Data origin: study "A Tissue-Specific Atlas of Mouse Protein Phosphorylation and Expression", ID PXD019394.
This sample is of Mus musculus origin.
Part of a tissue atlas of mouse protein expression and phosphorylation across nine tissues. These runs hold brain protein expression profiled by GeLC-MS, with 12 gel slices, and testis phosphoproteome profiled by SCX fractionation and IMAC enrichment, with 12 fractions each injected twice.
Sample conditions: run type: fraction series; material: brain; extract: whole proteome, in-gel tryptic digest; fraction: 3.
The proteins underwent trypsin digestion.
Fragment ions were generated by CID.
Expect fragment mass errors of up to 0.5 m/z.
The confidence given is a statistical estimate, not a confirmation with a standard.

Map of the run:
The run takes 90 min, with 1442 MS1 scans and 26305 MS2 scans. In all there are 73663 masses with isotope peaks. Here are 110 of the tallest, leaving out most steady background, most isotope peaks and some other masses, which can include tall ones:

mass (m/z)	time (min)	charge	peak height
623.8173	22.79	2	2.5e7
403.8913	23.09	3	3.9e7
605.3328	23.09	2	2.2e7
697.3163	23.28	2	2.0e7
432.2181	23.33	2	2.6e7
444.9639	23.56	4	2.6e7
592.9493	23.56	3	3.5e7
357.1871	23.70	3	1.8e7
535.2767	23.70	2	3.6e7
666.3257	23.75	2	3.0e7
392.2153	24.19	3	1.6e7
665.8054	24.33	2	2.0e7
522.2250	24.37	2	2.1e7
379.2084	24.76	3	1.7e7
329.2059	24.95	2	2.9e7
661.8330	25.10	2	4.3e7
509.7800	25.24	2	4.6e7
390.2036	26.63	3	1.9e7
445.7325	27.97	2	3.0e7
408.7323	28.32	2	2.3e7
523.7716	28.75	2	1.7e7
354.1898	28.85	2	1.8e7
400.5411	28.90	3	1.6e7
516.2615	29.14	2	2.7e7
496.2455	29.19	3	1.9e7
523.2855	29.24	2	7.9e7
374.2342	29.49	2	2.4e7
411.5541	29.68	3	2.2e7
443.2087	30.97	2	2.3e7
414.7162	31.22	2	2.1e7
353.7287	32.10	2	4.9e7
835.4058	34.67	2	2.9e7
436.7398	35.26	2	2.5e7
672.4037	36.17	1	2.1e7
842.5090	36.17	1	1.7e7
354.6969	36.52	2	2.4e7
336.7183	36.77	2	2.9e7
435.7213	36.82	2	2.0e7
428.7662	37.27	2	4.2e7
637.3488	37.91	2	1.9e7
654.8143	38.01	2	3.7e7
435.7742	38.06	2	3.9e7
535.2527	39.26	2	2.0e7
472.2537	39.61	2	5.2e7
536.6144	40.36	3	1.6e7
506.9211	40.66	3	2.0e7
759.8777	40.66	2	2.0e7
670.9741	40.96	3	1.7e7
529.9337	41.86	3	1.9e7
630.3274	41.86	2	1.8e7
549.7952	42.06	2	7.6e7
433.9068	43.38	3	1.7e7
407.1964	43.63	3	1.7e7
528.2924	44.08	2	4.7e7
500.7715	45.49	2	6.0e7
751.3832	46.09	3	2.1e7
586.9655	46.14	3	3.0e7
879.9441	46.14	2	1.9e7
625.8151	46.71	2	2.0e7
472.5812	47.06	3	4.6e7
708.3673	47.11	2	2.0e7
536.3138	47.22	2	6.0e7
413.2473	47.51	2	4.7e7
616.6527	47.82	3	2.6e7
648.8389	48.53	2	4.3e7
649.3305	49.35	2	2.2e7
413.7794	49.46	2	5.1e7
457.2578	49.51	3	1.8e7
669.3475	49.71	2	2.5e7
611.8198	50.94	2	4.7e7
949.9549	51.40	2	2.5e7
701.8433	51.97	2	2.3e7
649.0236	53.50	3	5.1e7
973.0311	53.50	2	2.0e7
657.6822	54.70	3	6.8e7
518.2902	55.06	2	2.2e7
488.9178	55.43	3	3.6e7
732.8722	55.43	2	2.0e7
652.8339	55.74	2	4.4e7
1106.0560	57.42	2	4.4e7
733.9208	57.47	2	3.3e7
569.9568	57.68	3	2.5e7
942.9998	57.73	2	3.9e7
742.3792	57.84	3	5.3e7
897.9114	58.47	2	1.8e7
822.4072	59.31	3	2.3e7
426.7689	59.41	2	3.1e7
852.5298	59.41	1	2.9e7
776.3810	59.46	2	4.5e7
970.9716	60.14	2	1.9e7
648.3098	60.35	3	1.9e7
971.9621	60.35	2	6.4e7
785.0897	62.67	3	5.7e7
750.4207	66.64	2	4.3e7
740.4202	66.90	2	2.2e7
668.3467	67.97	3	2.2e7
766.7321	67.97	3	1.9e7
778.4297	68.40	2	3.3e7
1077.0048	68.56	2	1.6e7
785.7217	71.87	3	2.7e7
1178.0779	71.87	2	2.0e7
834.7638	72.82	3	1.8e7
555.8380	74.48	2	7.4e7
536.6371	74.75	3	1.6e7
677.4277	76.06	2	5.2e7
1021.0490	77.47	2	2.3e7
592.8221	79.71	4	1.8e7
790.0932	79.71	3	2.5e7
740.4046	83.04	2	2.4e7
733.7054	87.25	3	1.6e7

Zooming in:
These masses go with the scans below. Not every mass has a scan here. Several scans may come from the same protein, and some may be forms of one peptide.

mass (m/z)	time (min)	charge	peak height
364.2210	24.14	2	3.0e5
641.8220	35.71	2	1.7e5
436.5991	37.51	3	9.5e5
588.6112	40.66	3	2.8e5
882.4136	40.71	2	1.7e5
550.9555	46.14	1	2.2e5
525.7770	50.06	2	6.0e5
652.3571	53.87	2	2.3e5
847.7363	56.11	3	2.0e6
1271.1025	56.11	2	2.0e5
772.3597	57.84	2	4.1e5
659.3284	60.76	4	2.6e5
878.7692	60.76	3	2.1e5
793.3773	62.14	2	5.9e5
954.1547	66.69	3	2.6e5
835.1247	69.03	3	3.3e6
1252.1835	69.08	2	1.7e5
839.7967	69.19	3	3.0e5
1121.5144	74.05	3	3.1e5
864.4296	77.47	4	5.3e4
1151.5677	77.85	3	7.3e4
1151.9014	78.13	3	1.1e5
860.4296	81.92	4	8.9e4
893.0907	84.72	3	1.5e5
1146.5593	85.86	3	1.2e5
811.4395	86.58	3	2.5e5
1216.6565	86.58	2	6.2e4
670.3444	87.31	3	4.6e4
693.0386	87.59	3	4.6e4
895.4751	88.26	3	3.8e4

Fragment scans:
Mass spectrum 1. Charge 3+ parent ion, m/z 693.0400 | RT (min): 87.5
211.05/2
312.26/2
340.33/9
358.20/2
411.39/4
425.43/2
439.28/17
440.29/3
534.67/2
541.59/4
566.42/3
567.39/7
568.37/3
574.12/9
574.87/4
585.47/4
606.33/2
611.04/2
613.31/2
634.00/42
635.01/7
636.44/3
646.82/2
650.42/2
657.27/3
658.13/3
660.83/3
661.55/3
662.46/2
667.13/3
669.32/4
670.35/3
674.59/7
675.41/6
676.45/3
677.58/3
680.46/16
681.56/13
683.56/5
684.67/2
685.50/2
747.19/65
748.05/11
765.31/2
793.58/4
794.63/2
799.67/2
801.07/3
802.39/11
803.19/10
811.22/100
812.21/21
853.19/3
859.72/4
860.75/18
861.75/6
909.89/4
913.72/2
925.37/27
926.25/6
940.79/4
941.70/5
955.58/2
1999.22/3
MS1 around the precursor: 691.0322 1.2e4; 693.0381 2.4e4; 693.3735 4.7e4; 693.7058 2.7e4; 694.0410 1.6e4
Marked peaks: y2 +HR (312.26) | y3 +L (425.43) | y5 +MI (669.32) | y10(2+) (634.00) | y12(2+) +LL (747.19) | y13(2+) +Q (811.22) | y14(2+) +V (860.75) | y14(3+) (574.12) | y15(2+) +E (925.37) | b3 +EVE (358.20) | b2-H2O (211.05) | b3-H2O (340.33) | b4-H2O (439.28) | b6-H2O (680.46) | b7-H2O (793.58) | y13-NH3(2+) or y13-H2O(2+) (802.39) | b4-H2O 13C (440.29) | b7-H2O 13C (794.63)
Match: EVEVQLLPELEEMILHR
Estimated probability: 90%
From: Bridge-like lipid transfer protein family member 2 (Bltp2, Q5SYL3)

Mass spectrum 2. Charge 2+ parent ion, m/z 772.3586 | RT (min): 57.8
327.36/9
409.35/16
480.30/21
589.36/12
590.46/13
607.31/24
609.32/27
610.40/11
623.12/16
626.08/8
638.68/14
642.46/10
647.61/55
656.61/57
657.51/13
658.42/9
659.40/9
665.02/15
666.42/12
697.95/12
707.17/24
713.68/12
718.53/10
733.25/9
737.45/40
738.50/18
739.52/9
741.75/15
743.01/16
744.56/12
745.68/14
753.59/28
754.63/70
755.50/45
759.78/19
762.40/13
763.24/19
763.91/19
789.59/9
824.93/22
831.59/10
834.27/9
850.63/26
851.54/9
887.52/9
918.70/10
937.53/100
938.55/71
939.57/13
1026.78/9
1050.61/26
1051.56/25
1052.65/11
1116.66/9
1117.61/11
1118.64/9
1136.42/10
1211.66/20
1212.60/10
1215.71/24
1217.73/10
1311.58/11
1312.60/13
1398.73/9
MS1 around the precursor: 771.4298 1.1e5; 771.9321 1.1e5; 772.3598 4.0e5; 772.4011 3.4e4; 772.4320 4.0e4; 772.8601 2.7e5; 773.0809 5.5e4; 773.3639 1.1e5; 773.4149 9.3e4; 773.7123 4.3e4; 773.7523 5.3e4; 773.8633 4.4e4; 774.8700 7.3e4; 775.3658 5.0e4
Marked peaks: y3 +FDK (409.35) | y4 +A (480.30) | y5 +E (609.32) | y6 +Q (737.45) | y7 +L (850.63) | y8 +S (937.53) | y9 +I (1050.61) | y11 +TC[Carbamidomethyl] (1311.58) | y11(2+) (656.61) | b5 (607.31) | y11-H2O(2+) (647.61) | b5-H2O (589.36) | b10-H2O (1117.61) | y5 13C (610.40) | y6 13C (738.50) | y7 13C (851.54) | y8 13C (938.55) | b10-H2O 13C (1118.64)
Match: MTTC[Carbamidomethyl]ISLQEAFDK
Estimated probability: 99%
From: WD repeat-containing protein 7 (Wdr7, Q920I9)

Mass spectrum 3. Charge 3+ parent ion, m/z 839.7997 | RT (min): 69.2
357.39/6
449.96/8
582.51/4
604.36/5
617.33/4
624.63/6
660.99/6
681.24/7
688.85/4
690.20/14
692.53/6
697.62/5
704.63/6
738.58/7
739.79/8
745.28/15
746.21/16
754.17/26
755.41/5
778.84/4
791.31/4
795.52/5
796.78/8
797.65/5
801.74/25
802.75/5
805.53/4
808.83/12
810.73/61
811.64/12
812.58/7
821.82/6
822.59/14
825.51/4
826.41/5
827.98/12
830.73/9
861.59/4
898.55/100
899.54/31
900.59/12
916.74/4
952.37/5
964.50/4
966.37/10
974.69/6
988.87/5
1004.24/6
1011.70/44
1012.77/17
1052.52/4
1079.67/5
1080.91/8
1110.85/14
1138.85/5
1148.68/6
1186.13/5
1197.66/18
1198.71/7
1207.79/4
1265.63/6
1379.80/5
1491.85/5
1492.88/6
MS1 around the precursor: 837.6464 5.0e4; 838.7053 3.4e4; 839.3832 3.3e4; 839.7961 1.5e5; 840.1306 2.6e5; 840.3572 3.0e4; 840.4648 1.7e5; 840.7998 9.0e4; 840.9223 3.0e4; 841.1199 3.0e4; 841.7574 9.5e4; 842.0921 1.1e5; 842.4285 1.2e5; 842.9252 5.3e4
Marked peaks: y3 +PLK (357.39) | y8 (898.55) | y8(2+) (449.96) | y9 +I (1011.70) | y10 +V (1110.85) | y11 +S (1197.66) | y21(2+) (1138.85) | b7 (738.58) | b9 +II (964.50) | b10 +D (1079.67) | b11 +Q (1207.79) | b11(2+) (604.36) | b12(2+) +L (660.99) | b13(2+) +S (704.63) | b14(2+) +V (754.17) | b15(2+) +I (810.73) | b14-H2O(2+) (745.28) | b15-H2O(2+) or y7 (801.74) | y8 13C (899.54) | y9 13C (1012.77) | y11 13C (1198.71)
Match: LKPC[Propionamide]PAGIIDQLSVIPNSNEPLK
Estimated probability: 70%
Competing matches: anything else (prob. 30%)
From: WD repeat-containing protein 7 (Wdr7, Q920I9), if the peptide is right

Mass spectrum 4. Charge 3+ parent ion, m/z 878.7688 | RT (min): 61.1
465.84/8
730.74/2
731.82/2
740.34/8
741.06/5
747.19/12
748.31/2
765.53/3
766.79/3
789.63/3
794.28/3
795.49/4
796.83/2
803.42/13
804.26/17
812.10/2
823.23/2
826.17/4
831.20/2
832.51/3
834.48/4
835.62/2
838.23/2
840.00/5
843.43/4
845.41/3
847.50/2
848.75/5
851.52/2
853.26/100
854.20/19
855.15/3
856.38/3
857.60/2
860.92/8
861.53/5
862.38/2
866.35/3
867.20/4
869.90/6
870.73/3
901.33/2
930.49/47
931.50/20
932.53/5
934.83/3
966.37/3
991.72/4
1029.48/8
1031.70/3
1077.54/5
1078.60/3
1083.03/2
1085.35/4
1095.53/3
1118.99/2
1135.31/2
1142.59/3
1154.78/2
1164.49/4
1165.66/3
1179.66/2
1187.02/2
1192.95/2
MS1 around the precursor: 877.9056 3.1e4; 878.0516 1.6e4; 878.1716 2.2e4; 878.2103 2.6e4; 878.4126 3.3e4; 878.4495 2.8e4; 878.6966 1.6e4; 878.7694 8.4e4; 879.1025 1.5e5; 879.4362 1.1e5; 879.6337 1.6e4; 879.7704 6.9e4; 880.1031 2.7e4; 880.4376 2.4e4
Marked peaks: y8 (930.49) | y9 +V (1029.48) | b6 (794.28) | b7 +G (851.52) | b13(2+) (747.19) | b14(2+) +L (803.42) | b15(2+) +V (853.26) | y8 13C (931.50)
Match: HIFC[Carbamidomethyl]VHGGEITQLLVPPENC[Carbamidomethyl]SAR
Estimated probability: 90%
From: WD repeat-containing protein 7 (Wdr7, Q920I9)

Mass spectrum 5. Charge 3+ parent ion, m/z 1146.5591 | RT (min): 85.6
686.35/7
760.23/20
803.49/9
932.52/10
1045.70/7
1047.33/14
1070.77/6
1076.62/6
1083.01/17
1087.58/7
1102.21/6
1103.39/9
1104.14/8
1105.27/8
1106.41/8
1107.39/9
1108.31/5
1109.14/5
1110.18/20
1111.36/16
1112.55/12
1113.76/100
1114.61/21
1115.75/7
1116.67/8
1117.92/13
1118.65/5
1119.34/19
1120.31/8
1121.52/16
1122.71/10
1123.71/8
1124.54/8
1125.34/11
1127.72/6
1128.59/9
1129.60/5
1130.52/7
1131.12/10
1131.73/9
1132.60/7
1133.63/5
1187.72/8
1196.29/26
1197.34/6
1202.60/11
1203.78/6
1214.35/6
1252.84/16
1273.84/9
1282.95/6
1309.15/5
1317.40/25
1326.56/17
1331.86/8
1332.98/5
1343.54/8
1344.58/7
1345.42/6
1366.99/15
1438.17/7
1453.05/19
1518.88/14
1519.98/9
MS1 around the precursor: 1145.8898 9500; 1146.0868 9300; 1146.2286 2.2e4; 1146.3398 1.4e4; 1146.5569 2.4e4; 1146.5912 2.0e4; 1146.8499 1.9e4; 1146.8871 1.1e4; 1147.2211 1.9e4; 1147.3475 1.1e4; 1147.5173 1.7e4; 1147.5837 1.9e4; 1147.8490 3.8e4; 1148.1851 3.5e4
Marked peaks: y20(2+) (1047.33) | y21(2+) +A (1083.01) | y28(2+) (1453.05) | y22-H2O(2+) (1131.12) | b13-H2O (1326.56)
Match: C[Carbamidomethyl]AMGITAVEILNAC[Carbamidomethyl]DEAVPAAVDSLSHPAVN[Deamidated]LK
Estimated probability: 30%
Competing matches: C[Carbamidomethyl]AMGITAVEILN[Deamidated]AC[Carbamidomethyl]DEAVPAAVDSLSHPAVNLK (prob. 15%); C[Carbamidomethyl]AMGITAVEILNAC[Carbamidomethyl]DEAVPAAVDSLSHPAVNLK via the M+1 peak (prob. 5%); anything else (prob. 50%)
From: WD repeat-containing protein 7 (Wdr7, Q920I9), if the peptide is right

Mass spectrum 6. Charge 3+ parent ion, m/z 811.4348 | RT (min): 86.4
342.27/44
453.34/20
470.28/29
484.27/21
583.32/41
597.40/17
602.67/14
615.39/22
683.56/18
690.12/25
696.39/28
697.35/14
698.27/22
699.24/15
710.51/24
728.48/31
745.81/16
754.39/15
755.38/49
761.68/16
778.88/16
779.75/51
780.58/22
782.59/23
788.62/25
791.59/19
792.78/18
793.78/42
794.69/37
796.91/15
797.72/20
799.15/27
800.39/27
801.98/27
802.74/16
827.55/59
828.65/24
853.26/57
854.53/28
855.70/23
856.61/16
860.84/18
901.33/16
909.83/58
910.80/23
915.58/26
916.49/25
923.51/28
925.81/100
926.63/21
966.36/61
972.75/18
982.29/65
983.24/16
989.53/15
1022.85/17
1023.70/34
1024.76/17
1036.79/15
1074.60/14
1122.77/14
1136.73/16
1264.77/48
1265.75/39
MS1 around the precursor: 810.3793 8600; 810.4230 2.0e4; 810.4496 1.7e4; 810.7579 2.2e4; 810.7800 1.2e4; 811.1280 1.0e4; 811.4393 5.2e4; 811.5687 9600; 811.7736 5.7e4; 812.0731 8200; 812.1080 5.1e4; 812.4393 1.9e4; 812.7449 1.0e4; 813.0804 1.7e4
Marked peaks: y3 +GEH (342.27) | y4 +Q (470.28) | y5 +L (583.32) | y6 +L (696.39) | y8 +VQ (923.51) | y9 +I (1036.79) | y16(2+) (853.26) | y17(2+) +I (909.83) | y18(2+) +I (966.36) | y19(2+) +I (1022.85) | b6 (615.39) | b7 +I (728.48) | b8 +V (827.55) | b18(2+) (925.81) | b19(2+) +L (982.29) | b21(2+) +QG (1074.60) | b5-H2O (484.27) | b6-H2O (597.40) | b14-H2O(2+) (690.12) | b7-H2O or y13-H2O(2+) (710.51) | b15(2+) or y14(2+) (755.38) | y6 13C (697.35) | b8 13C (828.65)
Match: EDGSIIIVPATQTAIVQLLQGEH
Estimated probability: 99%
From: WD repeat-containing protein 7 (Wdr7, Q920I9)

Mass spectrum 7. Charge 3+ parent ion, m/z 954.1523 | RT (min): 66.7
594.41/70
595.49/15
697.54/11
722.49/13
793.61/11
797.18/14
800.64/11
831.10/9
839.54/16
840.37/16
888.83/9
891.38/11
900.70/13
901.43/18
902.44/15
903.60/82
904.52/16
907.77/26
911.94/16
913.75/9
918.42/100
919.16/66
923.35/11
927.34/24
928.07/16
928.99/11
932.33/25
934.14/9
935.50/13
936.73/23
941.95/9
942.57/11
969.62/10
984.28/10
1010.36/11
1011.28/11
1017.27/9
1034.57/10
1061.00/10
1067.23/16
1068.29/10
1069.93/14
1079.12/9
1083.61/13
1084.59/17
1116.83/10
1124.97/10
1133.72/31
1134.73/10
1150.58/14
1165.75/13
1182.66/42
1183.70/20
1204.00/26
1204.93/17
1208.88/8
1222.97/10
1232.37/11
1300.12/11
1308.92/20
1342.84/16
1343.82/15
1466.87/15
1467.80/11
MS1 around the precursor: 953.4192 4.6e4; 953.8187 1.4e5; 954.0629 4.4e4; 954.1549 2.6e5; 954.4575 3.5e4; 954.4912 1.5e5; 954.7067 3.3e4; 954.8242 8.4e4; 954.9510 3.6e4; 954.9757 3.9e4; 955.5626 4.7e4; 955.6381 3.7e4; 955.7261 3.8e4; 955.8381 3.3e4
Marked peaks: y6 (594.41) | y7 +Q (722.49) | y8 +A (793.61) | y12 (1150.58) | y14(2+) +NE (697.54) | y17(2+) +GQV (839.54) | y24(2+) (1232.37) | b9 (969.62) | b10 +N[Deamidated] (1084.59) | b20(2+) (1034.57) | b23(2+) +AQP (1182.66) | y6 13C (595.49)
Match: QVAVSELLEN[Deamidated]VGQVNEQDGGAQPGPVPK
Estimated probability: 40%
Competing matches: QVAVSELLENVGQVNEQDGGAQPGPVPK via the M+1 peak (prob. 35%); anything else (prob. 25%)
From: Wolframin (Wfs1, P56695), if the peptide is right

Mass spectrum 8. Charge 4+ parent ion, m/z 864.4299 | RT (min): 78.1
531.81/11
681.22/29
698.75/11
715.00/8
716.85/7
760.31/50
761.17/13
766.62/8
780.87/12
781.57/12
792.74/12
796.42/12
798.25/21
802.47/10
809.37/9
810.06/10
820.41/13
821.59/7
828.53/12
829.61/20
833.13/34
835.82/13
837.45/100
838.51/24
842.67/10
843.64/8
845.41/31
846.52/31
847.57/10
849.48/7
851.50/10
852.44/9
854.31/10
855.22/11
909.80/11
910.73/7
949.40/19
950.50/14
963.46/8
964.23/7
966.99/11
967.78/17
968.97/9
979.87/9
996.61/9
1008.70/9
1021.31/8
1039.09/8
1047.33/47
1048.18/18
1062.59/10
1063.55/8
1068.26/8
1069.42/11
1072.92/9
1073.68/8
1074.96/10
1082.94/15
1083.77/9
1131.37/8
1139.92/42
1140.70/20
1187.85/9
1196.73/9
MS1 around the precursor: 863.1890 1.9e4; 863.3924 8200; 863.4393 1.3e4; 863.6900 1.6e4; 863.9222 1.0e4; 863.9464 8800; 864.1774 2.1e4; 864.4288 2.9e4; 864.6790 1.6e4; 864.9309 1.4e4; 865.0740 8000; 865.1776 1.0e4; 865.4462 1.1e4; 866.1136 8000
Marked peaks: y16(2+) (810.06) | y17(2+) +A (845.41) | y20(2+) +C[Carbamidomethyl]DE (1047.33) | y21(2+) +A (1082.94) | y22(2+) +N (1139.92) | y23(2+) +L (1196.73) | b8 (820.41) | b9 +E (949.40) | b10 +I (1062.59) | y8-NH3 (849.48) | y15(2+) or y22(3+) (760.31) | y19(2+) or b18(2+) (967.78) | b8 13C (821.59) | b9 13C (950.50) | b10 13C (1063.55)
Match: C[Carbamidomethyl]AM[Oxidation]GITAVEILNAC[Carbamidomethyl]DEAVPAAVDSLSHPAVN[Deamidated]LK via the M+1 peak
Estimated probability: 45%
Competing matches: C[Carbamidomethyl]AM[Oxidation]GITAVEILNAC[Carbamidomethyl]DEAVPAAVDSLSHPAVNLK via the M+2 peak (prob. 35%); C[Carbamidomethyl]AM[Oxidation]GITAVEILN[Deamidated]AC[Carbamidomethyl]DEAVPAAVDSLSHPAVNLK via the M+1 peak (prob. 5%)
The extra dalton could be deamidation or an isotope peak.
From: WD repeat-containing protein 7 (Wdr7, Q920I9)

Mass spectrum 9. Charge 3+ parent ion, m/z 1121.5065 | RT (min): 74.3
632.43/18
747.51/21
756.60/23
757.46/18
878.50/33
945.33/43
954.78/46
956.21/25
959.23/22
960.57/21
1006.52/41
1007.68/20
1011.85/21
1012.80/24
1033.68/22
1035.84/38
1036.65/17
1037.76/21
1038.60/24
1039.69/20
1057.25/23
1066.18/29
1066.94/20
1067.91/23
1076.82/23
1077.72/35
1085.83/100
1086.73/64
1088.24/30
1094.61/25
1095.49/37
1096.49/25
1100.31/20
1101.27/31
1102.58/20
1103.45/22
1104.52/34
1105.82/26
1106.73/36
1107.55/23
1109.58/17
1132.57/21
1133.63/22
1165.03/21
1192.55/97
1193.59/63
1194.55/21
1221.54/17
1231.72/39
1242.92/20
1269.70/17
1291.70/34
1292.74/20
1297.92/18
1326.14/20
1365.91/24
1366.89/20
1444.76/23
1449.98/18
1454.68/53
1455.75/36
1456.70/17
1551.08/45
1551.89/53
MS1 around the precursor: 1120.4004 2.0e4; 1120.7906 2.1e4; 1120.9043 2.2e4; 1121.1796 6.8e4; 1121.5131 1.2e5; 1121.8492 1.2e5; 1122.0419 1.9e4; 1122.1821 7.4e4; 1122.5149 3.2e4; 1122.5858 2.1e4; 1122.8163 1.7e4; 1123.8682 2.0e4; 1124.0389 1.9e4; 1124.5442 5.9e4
Marked peaks: y6 (632.43) | y7 +D (747.51) | y8 +M (878.50) | y9 +Q (1006.52) | y10 +W (1192.55) | y11 +V (1291.70) | y12 +Y (1454.68) | y18(2+) (1037.76) | y19(2+) +G (1066.18) | y21(2+) +VV (1165.03) | y22(2+) +L (1221.54) | b8 (1033.68) | b9 +V (1132.57) | b10 +V (1231.72) | b17(2+) (954.78) | b18(2+) +Y (1035.84) | b19(2+) +V (1085.83) | b21(2+) +WQ (1242.92) | b23(2+) +MD (1365.91) | b25(2+) +TG (1444.76) | y9 13C (1007.68) | y10 13C (1193.59) | y11 13C (1292.74) | y12 13C (1455.75)
Match: WRPSDDYLVVGC[Carbamidomethyl]TDGSVYVWQMDTGALDR via the M+1 peak
Estimated probability: 75%
Competing matches: anything else (prob. 25%)
From: WD repeat-containing protein 7 (Wdr7, Q920I9), if the peptide is right

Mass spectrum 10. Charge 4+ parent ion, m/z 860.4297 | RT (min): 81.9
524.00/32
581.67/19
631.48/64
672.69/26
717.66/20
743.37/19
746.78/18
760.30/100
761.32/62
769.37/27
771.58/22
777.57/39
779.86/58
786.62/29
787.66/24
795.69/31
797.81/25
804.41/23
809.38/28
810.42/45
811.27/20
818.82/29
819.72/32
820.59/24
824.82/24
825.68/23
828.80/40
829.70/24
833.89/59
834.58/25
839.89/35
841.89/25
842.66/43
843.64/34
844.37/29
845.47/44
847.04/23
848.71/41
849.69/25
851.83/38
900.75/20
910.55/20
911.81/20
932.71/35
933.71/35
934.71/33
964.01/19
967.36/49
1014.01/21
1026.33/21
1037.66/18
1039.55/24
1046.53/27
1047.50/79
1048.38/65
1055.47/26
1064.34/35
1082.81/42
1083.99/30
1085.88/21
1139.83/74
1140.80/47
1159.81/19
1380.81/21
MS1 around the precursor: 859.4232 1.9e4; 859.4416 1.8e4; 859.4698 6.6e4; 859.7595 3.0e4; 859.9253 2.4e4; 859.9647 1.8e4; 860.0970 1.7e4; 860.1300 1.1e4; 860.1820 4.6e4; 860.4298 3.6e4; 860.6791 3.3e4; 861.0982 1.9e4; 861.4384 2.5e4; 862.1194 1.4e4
Marked peaks: y17(2+) (845.47) | y19(2+) +DE (967.36) | y20(2+) +C[Carbamidomethyl] (1047.50) | b8 (804.41) | b10 +EI (1046.53)
Match: C[Carbamidomethyl]AMGITAVEILNAC[Carbamidomethyl]DEAVPAAVDSLSHPAVN[Deamidated]LK via the M+1 peak
Estimated probability: 75%
Competing matches: C[Carbamidomethyl]AMGITAVEILNAC[Carbamidomethyl]DEAVPAAVDSLSHPAVNLK via the M+2 peak (prob. 15%)
The extra dalton could be deamidation or an isotope peak.
From: WD repeat-containing protein 7 (Wdr7, Q920I9)

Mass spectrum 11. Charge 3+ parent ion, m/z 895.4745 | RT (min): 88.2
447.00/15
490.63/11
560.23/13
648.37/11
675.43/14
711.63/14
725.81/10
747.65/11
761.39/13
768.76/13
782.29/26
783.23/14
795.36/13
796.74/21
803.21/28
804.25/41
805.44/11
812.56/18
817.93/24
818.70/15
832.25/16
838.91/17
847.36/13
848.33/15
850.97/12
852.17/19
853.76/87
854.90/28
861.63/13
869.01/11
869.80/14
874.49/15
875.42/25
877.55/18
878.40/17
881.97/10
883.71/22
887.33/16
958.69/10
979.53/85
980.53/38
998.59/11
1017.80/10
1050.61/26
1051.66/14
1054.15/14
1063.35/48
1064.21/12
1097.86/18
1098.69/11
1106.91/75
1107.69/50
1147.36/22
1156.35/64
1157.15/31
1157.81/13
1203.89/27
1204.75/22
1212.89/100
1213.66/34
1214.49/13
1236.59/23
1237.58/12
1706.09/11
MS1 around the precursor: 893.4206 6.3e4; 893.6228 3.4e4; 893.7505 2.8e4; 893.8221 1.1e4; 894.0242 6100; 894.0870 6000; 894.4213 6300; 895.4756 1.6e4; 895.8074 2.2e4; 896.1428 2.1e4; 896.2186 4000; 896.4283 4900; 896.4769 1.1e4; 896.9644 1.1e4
Marked peaks: y5 (648.37) | y6 +F (795.36) | y7(2+) +P (447.00) | y8 +S (979.53) | y9 +A (1050.61) | y11 +DA (1236.59) | y12(2+) +I (675.43) | y15(2+) +SHE (852.17) | y19(2+) (1063.35) | y20(2+) +S (1106.91) | y21(2+) +V (1156.35) | y22(2+) +L (1212.89) | b5 (560.23) | b8 +PLV (869.80) | b15(2+) (817.93) | b16 +A (1706.09) | b16(2+) (853.76) | y7-H2O (874.49) | y7-NH3 (875.42) | y8 13C (980.53) | y11 13C (1237.58)
Match: LFLVSPLVISHEIDAASPFWEASR
Estimated probability: 99%
From: G protein-activated inward rectifier potassium channel 3 (Kcnj9, P48543)

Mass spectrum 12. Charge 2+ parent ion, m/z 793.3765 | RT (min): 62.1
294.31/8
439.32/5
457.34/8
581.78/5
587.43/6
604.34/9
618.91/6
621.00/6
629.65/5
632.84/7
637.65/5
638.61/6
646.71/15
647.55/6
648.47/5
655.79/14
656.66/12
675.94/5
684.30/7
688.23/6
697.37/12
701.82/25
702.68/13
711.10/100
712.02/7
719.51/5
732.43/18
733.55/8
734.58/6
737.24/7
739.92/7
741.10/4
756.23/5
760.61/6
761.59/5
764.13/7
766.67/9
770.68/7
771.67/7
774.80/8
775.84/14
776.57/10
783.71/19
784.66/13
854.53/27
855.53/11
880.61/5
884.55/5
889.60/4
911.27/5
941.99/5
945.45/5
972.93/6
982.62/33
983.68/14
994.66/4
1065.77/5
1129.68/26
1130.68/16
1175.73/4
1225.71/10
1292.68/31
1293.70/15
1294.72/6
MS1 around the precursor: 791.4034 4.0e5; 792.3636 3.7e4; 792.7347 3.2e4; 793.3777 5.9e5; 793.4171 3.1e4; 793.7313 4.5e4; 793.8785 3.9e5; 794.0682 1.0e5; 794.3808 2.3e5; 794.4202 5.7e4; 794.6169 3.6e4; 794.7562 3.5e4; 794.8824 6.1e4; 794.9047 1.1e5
Marked peaks: y2 +QF (294.31) | y3 +Y (457.34) | y4 +F (604.34) | y5 +Q (732.43) | b6 (684.30) | b8 +GI (854.53) | b9 +Q (982.62) | b10 +F (1129.68) | b11 +Y (1292.68) | b12(2+) +Q (711.10) | y3-H2O (439.32) | y4-NH3 (587.43) | y7-H2O (884.55) | y5 13C (733.55) | b8 13C (855.53) | b9 13C (983.68) | b10 13C (1130.68) | b11 13C (1293.70)
Match: LAC[Carbamidomethyl]THTGIQFYQF
Estimated probability: 99%
From: WD repeat-containing protein 7 (Wdr7, Q920I9)

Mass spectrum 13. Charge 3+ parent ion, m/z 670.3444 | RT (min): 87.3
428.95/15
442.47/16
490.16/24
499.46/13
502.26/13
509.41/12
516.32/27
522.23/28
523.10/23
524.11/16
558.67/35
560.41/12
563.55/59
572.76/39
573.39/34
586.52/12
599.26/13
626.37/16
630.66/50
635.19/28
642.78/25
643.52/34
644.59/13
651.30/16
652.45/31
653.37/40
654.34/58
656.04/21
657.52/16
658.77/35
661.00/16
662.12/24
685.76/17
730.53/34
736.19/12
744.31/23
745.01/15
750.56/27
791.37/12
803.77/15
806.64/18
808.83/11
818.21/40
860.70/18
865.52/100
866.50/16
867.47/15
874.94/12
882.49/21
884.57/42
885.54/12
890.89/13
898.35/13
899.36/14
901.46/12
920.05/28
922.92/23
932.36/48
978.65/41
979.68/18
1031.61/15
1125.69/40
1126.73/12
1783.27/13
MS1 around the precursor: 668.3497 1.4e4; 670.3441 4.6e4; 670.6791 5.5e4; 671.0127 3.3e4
Marked peaks: y6 (750.56) | y7 +D (865.52) | y8 +L (978.65) | y8(2+) (490.16) | y9 +F (1125.69) | y9(2+) (563.55) | b5 (599.26) | b7 +WV (884.57) | b8 +F (1031.61) | b8(2+) (516.32) | b9(2+) +L (572.76) | b10(2+) +D (630.66) | b13(2+) +DIF (818.21) | b15(2+) +EV (932.36) | b14(2+) or y14-H2O(2+) (882.49) | b7 13C (885.54) | y8 13C (979.68) | y9 13C (1126.73)
Match: VQHFSWVFLDDIFEVK
Estimated probability: 99%
From: Bridge-like lipid transfer protein family member 2 (Bltp2, Q5SYL3)

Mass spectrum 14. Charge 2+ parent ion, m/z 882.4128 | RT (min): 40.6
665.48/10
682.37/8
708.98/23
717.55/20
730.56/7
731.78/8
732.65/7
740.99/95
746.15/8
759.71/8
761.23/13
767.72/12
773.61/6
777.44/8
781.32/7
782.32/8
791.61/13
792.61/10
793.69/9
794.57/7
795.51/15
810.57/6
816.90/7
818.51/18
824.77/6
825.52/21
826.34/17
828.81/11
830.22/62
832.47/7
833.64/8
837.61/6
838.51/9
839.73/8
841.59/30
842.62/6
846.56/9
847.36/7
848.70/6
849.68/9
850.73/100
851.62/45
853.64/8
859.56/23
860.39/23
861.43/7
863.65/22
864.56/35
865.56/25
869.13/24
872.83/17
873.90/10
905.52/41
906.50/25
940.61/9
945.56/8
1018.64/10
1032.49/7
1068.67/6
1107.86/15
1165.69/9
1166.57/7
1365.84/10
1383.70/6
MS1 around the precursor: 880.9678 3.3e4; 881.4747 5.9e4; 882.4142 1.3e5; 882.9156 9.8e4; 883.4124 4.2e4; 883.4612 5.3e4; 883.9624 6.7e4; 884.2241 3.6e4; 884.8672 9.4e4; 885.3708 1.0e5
Marked peaks: y9 (905.52) | y10 +L (1018.64) | y11 +M[Oxidation] (1165.69) | y13 +SL (1365.84) | y15(2+) +HM[Oxidation] (825.52) | b7 (746.15) | b8 +L (859.56) | y9 13C (906.50) | y11 13C (1166.57)
Match: GGHM[Oxidation]SLM[Oxidation]LPGYNQAAGK
Estimated probability: 90%
From: WD repeat-containing protein 7 (Wdr7, Q920I9)

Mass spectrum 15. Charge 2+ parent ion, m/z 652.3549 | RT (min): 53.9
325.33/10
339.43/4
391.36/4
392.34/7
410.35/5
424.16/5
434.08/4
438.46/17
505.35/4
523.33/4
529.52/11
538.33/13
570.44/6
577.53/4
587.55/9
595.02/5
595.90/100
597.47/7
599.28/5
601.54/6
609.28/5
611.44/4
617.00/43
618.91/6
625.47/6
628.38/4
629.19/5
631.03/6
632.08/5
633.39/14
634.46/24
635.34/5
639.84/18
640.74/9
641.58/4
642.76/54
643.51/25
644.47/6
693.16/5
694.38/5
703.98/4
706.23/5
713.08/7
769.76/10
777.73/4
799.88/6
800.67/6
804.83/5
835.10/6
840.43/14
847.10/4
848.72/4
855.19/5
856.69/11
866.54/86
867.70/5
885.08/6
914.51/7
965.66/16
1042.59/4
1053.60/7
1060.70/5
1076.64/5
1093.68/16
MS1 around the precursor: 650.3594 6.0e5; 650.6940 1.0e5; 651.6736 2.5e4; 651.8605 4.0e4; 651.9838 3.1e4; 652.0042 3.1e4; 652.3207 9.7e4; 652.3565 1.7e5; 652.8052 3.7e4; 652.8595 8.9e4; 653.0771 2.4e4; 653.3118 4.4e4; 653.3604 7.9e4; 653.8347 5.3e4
Marked peaks: y7 (866.54) | y8 +V (965.66) | y9 +Q (1093.68) | y10(2+) +P (595.90) | b3 +IPQ (339.43) | b4 +V (438.46) | y9-NH3 (1076.64) | a4 (410.35) | parent-H2O(2+) (643.51) | y7 13C (867.70)
Match: IPQVPLC[Carbamidomethyl]VSYK
Estimated probability: 45%
Competing matches: anything else (prob. 55%)
From: Bridge-like lipid transfer protein family member 2 (Bltp2, Q5SYL3), if the peptide is right

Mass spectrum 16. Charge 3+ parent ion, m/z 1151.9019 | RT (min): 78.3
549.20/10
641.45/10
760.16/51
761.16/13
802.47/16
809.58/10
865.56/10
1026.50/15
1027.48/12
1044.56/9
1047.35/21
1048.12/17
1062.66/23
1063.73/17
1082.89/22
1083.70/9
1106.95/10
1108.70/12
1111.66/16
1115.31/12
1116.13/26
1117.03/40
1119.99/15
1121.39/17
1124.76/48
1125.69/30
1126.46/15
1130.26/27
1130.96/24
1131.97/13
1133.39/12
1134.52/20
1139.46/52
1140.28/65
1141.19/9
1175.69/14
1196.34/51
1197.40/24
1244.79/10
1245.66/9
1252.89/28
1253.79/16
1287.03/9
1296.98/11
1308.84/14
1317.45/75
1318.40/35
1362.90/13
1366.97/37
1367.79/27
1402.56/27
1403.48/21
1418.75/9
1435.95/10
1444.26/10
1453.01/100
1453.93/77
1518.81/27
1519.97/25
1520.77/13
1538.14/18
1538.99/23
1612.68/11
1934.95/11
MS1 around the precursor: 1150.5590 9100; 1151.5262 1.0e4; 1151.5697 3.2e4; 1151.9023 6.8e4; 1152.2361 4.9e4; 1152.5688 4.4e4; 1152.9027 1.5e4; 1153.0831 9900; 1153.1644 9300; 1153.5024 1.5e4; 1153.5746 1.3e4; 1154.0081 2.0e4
Marked peaks: y6 (641.45) | y8 +SH (865.56) | y15 (1518.81) | y16(2+) +V (809.58) | y20(2+) (1047.35) | y21(2+) +A (1082.89) | y22(2+) +N (1139.46) | y23(2+) +L (1196.34) | y24(2+) +I (1252.89) | y25(2+) +E (1317.45) | y26(2+) +V (1366.97) | y27(2+) +A (1402.56) | y28(2+) +T (1453.01) | y30(2+) +GI (1538.14) | b5 (549.20) | b10 (1062.66) | b11 +L (1175.69) | b18 (1934.95) | b8-H2O (802.47) | b10-H2O (1044.56) | y22(3+) or y15(2+) (760.16) | b10 13C (1063.73) | y15 13C (1519.97)
Match: C[Carbamidomethyl]AM[Oxidation]GITAVEILNAC[Carbamidomethyl]DEAVPAAVDSLSHPAVNLK via the M+1 peak
Estimated probability: 85%
Competing matches: anything else (prob. 15%)
From: WD repeat-containing protein 7 (Wdr7, Q920I9)

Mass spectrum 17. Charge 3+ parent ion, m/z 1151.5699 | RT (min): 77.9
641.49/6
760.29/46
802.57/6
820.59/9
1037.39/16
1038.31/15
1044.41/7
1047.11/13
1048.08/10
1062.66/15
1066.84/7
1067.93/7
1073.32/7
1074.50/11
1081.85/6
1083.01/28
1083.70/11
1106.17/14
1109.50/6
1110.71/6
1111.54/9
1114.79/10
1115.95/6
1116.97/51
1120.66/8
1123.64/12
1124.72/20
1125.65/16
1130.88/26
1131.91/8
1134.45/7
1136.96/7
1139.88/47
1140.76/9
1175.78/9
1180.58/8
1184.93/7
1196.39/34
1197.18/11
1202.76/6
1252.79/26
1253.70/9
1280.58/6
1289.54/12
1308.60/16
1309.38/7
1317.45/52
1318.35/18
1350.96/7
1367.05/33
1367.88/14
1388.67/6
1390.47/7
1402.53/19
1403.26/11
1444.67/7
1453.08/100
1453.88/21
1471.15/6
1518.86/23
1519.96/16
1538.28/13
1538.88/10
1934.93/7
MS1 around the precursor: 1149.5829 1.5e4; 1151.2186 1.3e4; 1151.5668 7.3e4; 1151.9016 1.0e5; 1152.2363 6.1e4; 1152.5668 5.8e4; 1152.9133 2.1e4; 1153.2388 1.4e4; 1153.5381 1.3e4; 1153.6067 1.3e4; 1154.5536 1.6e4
Marked peaks: y6 (641.49) | y11 (1180.58) | y13 +AV (1350.96) | y15 +PA (1518.86) | y20(2+) (1047.11) | y21(2+) +A (1083.01) | y22(2+) +N (1139.88) | y23(2+) +L (1196.39) | y24(2+) +I (1252.79) | y25(2+) +E (1317.45) | y26(2+) +V (1367.05) | y27(2+) +A (1402.53) | y28(2+) +T (1453.08) | y30(2+) +GI (1538.28) | b8 (820.59) | b10 +EI (1062.66) | b11 +L (1175.78) | b12 +N (1289.54) | b18 (1934.93) | b22(2+) (1136.96) | b10-H2O (1044.41) | y22(3+) or y15(2+) (760.29) | y15 13C (1519.96)
Match: C[Carbamidomethyl]AM[Oxidation]GITAVEILNAC[Carbamidomethyl]DEAVPAAVDSLSHPAVNLK
Estimated probability: 90%
From: WD repeat-containing protein 7 (Wdr7, Q920I9)

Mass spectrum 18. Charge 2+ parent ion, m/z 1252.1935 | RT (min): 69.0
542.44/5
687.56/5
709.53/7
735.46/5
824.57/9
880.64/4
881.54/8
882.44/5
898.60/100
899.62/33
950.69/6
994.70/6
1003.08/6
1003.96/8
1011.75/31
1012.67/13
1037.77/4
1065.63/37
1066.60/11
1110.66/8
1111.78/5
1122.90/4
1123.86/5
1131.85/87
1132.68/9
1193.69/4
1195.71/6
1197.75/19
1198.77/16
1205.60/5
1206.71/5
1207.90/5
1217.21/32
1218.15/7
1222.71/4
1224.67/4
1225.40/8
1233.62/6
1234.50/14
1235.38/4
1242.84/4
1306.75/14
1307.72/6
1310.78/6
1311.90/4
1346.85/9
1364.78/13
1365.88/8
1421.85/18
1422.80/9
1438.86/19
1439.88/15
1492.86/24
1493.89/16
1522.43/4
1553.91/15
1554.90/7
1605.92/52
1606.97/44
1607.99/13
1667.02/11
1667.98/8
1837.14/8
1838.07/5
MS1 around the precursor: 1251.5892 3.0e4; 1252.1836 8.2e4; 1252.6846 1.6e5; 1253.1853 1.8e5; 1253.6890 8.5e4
Marked peaks: y6 (687.56) | y8 +PN (898.60) | y9 +I (1011.75) | y10 +V (1110.66) | y11 +S (1197.75) | y12 +L (1310.78) | y13 +Q (1438.86) | y14 +D (1553.91) | y15 +I (1667.02) | y17 +GI (1837.14) | y19(2+) +PA (1003.08) | y21(2+) +PC[Carbamidomethyl] (1131.85) | y22(2+) +K (1195.71) | b9 (950.69) | b10 +D (1065.63) | b11 +Q (1193.69) | b12 +L (1306.75) | b14 +SV (1492.86) | b15 +I (1605.92) | y8-H2O (880.64) | y13-NH3 (1421.85) | a10 (1037.77) | y8 13C (899.62) | y9 13C (1012.67) | b10 13C (1066.60) | y10 13C (1111.78) | y11 13C (1198.77) | b12 13C (1307.72) | y12 13C (1311.90) | y13-NH3 13C (1422.80) | y13 13C (1439.88) | b14 13C (1493.89) | y14 13C (1554.90) | b15 13C (1606.97) | y15 13C (1667.98) | y17 13C (1838.07)
Match: LKPC[Carbamidomethyl]PAGIIDQLSVIPNSNEPLK
Estimated probability: 90%
From: WD repeat-containing protein 7 (Wdr7, Q920I9)

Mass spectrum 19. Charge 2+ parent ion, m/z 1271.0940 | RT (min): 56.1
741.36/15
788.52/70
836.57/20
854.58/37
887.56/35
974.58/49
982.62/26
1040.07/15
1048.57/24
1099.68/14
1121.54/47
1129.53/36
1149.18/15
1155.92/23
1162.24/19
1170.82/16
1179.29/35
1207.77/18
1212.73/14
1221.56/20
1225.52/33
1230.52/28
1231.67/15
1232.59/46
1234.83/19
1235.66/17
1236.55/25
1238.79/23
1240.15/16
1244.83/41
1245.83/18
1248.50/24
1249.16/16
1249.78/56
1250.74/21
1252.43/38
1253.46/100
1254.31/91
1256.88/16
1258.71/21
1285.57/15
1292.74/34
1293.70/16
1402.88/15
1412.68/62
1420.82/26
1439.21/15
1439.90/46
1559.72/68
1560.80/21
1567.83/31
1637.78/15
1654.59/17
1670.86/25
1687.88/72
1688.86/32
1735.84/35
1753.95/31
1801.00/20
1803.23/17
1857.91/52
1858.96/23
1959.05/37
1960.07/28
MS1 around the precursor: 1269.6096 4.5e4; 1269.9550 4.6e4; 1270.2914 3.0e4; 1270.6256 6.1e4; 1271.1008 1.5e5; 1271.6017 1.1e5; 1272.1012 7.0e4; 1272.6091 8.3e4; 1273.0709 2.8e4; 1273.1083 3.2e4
Compared with scan 12, this peptide measures about 955.43 Da heavier. The peaks in common include that scan's b8, b9, b10 and b11. Shifted by that mass: that scan's y2 to 1249.78 (y11 here), y3 to 1412.68 (y12 here), y4 to 1559.72 (y13 here), y5 to 1687.88 (y14 here).
Marked peaks: y7 (788.52) | y8 +V (887.56) | y9 +S (974.58) | y10 +F (1121.54) | y11 +Q (1249.78) | y12 +Y (1412.68) | y13 +F (1559.72) | y14 +Q (1687.88) | y15 +I (1801.00) | y16 +G (1857.91) | y17 +T (1959.05) | y18(2+) +H (1048.57) | y20(2+) +C[Carbamidomethyl]T (1179.29) | b7 (741.36) | b8 +I (854.58) | b9 +Q (982.62) | b10 +F (1129.53) | b11 +Y (1292.74) | b12 +Q (1420.82) | b13 +F (1567.83) | b15 +SV (1753.95) | b20(2+) (1155.92) | y14-NH3 (1670.86) | b8-H2O (836.57) | b12-H2O (1402.88) | b14-NH3 (1637.78) | b15-H2O (1735.84) | y11 13C (1250.74) | b11 13C (1293.70) | y13 13C (1560.80) | y14 13C (1688.86) | y16 13C (1858.96) | y17 13C (1960.07)
Match: LAC[Carbamidomethyl]THTGIQFYQFSVGNQQEGR
Estimated probability: 99%
From: WD repeat-containing protein 7 (Wdr7, Q920I9)

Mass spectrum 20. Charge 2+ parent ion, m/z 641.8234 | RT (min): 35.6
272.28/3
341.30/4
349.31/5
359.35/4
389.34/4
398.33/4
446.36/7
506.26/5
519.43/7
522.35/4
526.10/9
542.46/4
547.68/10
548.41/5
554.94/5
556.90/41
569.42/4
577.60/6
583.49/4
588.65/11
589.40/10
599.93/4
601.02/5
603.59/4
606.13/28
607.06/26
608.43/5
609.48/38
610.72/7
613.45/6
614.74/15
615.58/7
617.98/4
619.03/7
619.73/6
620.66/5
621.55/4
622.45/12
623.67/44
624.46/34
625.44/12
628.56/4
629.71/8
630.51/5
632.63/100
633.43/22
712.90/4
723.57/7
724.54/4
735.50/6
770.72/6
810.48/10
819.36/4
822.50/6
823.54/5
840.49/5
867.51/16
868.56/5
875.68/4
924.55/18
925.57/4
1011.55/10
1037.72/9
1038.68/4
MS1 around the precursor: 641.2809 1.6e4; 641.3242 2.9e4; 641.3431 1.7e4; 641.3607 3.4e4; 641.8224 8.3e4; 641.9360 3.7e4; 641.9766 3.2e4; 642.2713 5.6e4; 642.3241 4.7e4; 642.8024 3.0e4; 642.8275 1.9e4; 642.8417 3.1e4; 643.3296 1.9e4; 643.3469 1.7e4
Marked peaks: y4 (446.36) | y5 +Y (609.48) | y7 +SN (810.48) | y8 +G (867.51) | y9 +G (924.55) | y10 +S (1011.55) | y11(2+) +T (556.90) | b3 +GLT (272.28) | b11 (1037.72) | b5-H2O (398.33) | b9-H2O (819.36) | parent-H2O(2+) (632.63) | y8 13C (868.56) | y9 13C (925.57) | b11 13C (1038.68)
Match: GLTSGGSNYSLAR
Estimated probability: 99%
From: WD repeat-containing protein 7 (Wdr7, Q920I9)

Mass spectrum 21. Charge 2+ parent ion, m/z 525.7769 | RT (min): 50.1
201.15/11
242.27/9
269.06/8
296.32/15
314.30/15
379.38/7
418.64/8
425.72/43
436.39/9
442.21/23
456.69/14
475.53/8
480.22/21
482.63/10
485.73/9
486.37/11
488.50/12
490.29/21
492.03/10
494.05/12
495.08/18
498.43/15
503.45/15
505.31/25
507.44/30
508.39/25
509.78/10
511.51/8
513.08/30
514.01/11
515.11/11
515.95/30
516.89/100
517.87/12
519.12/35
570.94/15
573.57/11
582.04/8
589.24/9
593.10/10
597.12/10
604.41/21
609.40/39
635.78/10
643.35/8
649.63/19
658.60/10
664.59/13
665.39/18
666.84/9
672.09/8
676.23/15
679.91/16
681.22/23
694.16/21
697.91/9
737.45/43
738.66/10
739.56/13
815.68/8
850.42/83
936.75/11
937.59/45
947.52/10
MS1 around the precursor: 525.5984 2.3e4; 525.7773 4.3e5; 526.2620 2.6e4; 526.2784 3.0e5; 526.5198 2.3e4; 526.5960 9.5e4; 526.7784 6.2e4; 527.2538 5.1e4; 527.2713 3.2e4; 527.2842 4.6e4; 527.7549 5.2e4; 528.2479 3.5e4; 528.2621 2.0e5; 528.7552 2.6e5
Compared with scan 2, this peptide measures about 493.16 Da lighter. Shared peaks include scan 2's y4, y5, y6, y7 and y8.
Marked peaks: y4 (480.22) | y5 +E (609.40) | y6 +Q (737.45) | y7 +L (850.42) | y7(2+) (425.72) | y8 +S (937.59) | b2 +IS (201.15) | b3 +L (314.30) | b3-H2O (296.32) | parent-H2O(2+) (516.89)
Match: ISLQEAFDK
Estimated probability: 99%
From: WD repeat-containing protein 7 (Wdr7, Q920I9)

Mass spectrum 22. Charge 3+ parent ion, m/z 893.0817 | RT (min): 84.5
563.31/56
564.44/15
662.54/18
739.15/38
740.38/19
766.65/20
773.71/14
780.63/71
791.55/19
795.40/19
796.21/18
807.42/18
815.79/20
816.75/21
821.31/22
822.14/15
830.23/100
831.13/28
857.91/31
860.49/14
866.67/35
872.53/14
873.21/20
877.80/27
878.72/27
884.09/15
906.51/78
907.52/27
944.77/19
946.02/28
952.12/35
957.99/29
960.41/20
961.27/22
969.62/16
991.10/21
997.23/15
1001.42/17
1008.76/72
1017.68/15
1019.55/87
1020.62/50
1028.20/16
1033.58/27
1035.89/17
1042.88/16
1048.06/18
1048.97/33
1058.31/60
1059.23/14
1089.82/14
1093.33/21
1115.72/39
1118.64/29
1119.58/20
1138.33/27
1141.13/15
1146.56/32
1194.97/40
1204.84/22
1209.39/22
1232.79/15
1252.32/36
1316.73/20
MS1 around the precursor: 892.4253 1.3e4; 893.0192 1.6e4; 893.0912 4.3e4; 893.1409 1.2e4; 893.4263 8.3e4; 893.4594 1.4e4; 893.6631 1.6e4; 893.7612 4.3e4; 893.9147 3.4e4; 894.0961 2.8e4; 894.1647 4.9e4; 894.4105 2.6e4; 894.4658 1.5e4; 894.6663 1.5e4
Marked peaks: y4 (563.31) | y6 +EV (791.55) | y7 +D (906.51) | y8 +L (1019.55) | y9 +V (1118.64) | y13(2+) (766.65) | y20(2+) (1209.39) | b8 (960.41) | b9 +W (1146.56) | b11 +GL (1316.73) | b13(2+) +NE (780.63) | b14(2+) +V (830.23) | b17(2+) +LDE (1008.76) | b18(2+) +V (1058.31) | b19(2+) +C[Carbamidomethyl] (1138.33) | b20(2+) +L (1194.97) | b21(2+) +D (1252.32) | y4 13C (564.44) | y7 13C (907.52) | y8 13C (1020.62) | y9 13C (1119.58)
Match: LFMSC[Carbamidomethyl]LHAWGLNEVLDEVC[Carbamidomethyl]LDR
Estimated probability: 90%
From: WD repeat-containing protein 7 (Wdr7, Q920I9)

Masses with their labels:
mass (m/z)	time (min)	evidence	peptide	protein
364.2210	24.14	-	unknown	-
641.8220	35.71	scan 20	GLTSGGSNYSLAR	Wdr7
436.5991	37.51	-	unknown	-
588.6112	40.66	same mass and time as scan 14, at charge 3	GGHM[Oxidation]SLM[Oxidation]LPGYNQAAGK	Wdr7
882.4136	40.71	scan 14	GGHM[Oxidation]SLM[Oxidation]LPGYNQAAGK	Wdr7
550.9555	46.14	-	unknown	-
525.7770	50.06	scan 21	ISLQEAFDK	Wdr7
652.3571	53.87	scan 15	IPQVPLC[Carbamidomethyl]VSYK (only a guess)	Bltp2, if the peptide is right
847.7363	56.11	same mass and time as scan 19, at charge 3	LAC[Carbamidomethyl]THTGIQFYQFSVGNQQEGR	Wdr7
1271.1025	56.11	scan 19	LAC[Carbamidomethyl]THTGIQFYQFSVGNQQEGR	Wdr7
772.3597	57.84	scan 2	MTTC[Carbamidomethyl]ISLQEAFDK	Wdr7
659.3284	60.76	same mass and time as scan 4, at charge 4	HIFC[Carbamidomethyl]VHGGEITQLLVPPENC[Carbamidomethyl]SAR	Wdr7
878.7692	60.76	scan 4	HIFC[Carbamidomethyl]VHGGEITQLLVPPENC[Carbamidomethyl]SAR	Wdr7
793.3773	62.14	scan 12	LAC[Carbamidomethyl]THTGIQFYQF	Wdr7
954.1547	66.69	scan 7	QVAVSELLEN[Deamidated]VGQVNEQDGGAQPGPVPK (only a guess)	Wfs1, if the peptide is right
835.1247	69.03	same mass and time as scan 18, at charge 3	LKPC[Carbamidomethyl]PAGIIDQLSVIPNSNEPLK	Wdr7
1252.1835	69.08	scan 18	LKPC[Carbamidomethyl]PAGIIDQLSVIPNSNEPLK	Wdr7
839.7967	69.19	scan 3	LKPC[Propionamide]PAGIIDQLSVIPNSNEPLK (uncertain)	Wdr7, if the peptide is right
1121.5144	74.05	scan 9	WRPSDDYLVVGC[Carbamidomethyl]TDGSVYVWQMDTGALDR via the M+1 peak (uncertain)	Wdr7, if the peptide is right
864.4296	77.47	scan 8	C[Carbamidomethyl]AM[Oxidation]GITAVEILNAC[Carbamidomethyl]DEAVPAAVDSLSHPAVN[Deamidated]LK via the M+1 peak (uncertain)	Wdr7
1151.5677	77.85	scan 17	C[Carbamidomethyl]AM[Oxidation]GITAVEILNAC[Carbamidomethyl]DEAVPAAVDSLSHPAVNLK	Wdr7
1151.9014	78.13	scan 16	C[Carbamidomethyl]AM[Oxidation]GITAVEILNAC[Carbamidomethyl]DEAVPAAVDSLSHPAVNLK via the M+1 peak	Wdr7
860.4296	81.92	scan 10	C[Carbamidomethyl]AMGITAVEILNAC[Carbamidomethyl]DEAVPAAVDSLSHPAVN[Deamidated]LK via the M+1 peak (uncertain)	Wdr7
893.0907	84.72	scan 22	LFMSC[Carbamidomethyl]LHAWGLNEVLDEVC[Carbamidomethyl]LDR	Wdr7
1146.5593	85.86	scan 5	C[Carbamidomethyl]AMGITAVEILNAC[Carbamidomethyl]DEAVPAAVDSLSHPAVN[Deamidated]LK (only a guess)	Wdr7, if the peptide is right
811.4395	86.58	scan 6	EDGSIIIVPATQTAIVQLLQGEH	Wdr7
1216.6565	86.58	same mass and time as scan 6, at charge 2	EDGSIIIVPATQTAIVQLLQGEH	Wdr7
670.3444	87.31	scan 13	VQHFSWVFLDDIFEVK	Bltp2
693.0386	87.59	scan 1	EVEVQLLPELEEMILHR	Bltp2
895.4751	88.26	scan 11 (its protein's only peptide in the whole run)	LFLVSPLVISHEIDAASPFWEASR	Kcnj9 (rests on one peptide)

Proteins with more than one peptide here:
- Scans 1 and 13: 2 peptides of Bridge-like lipid transfer protein family member 2 (Bltp2, Q5SYL3). These scans cover residues 787-803 and 874-889 of its 2234 residues. Scan 15 may belong here too.
- Scans 2, 4, 6, 8, 10, 12, 14, 16, 17, 18, 19, 20, 21 and 22: 11 peptides of WD repeat-containing protein 7 (Wdr7, Q920I9). These scans cover residues 107-128, 373-408, 426-448, 506-528, 597-629, 802-823, 841-857 and 1160-1172 of its 1489 residues. Scans 3, 5 and 9 may belong here too.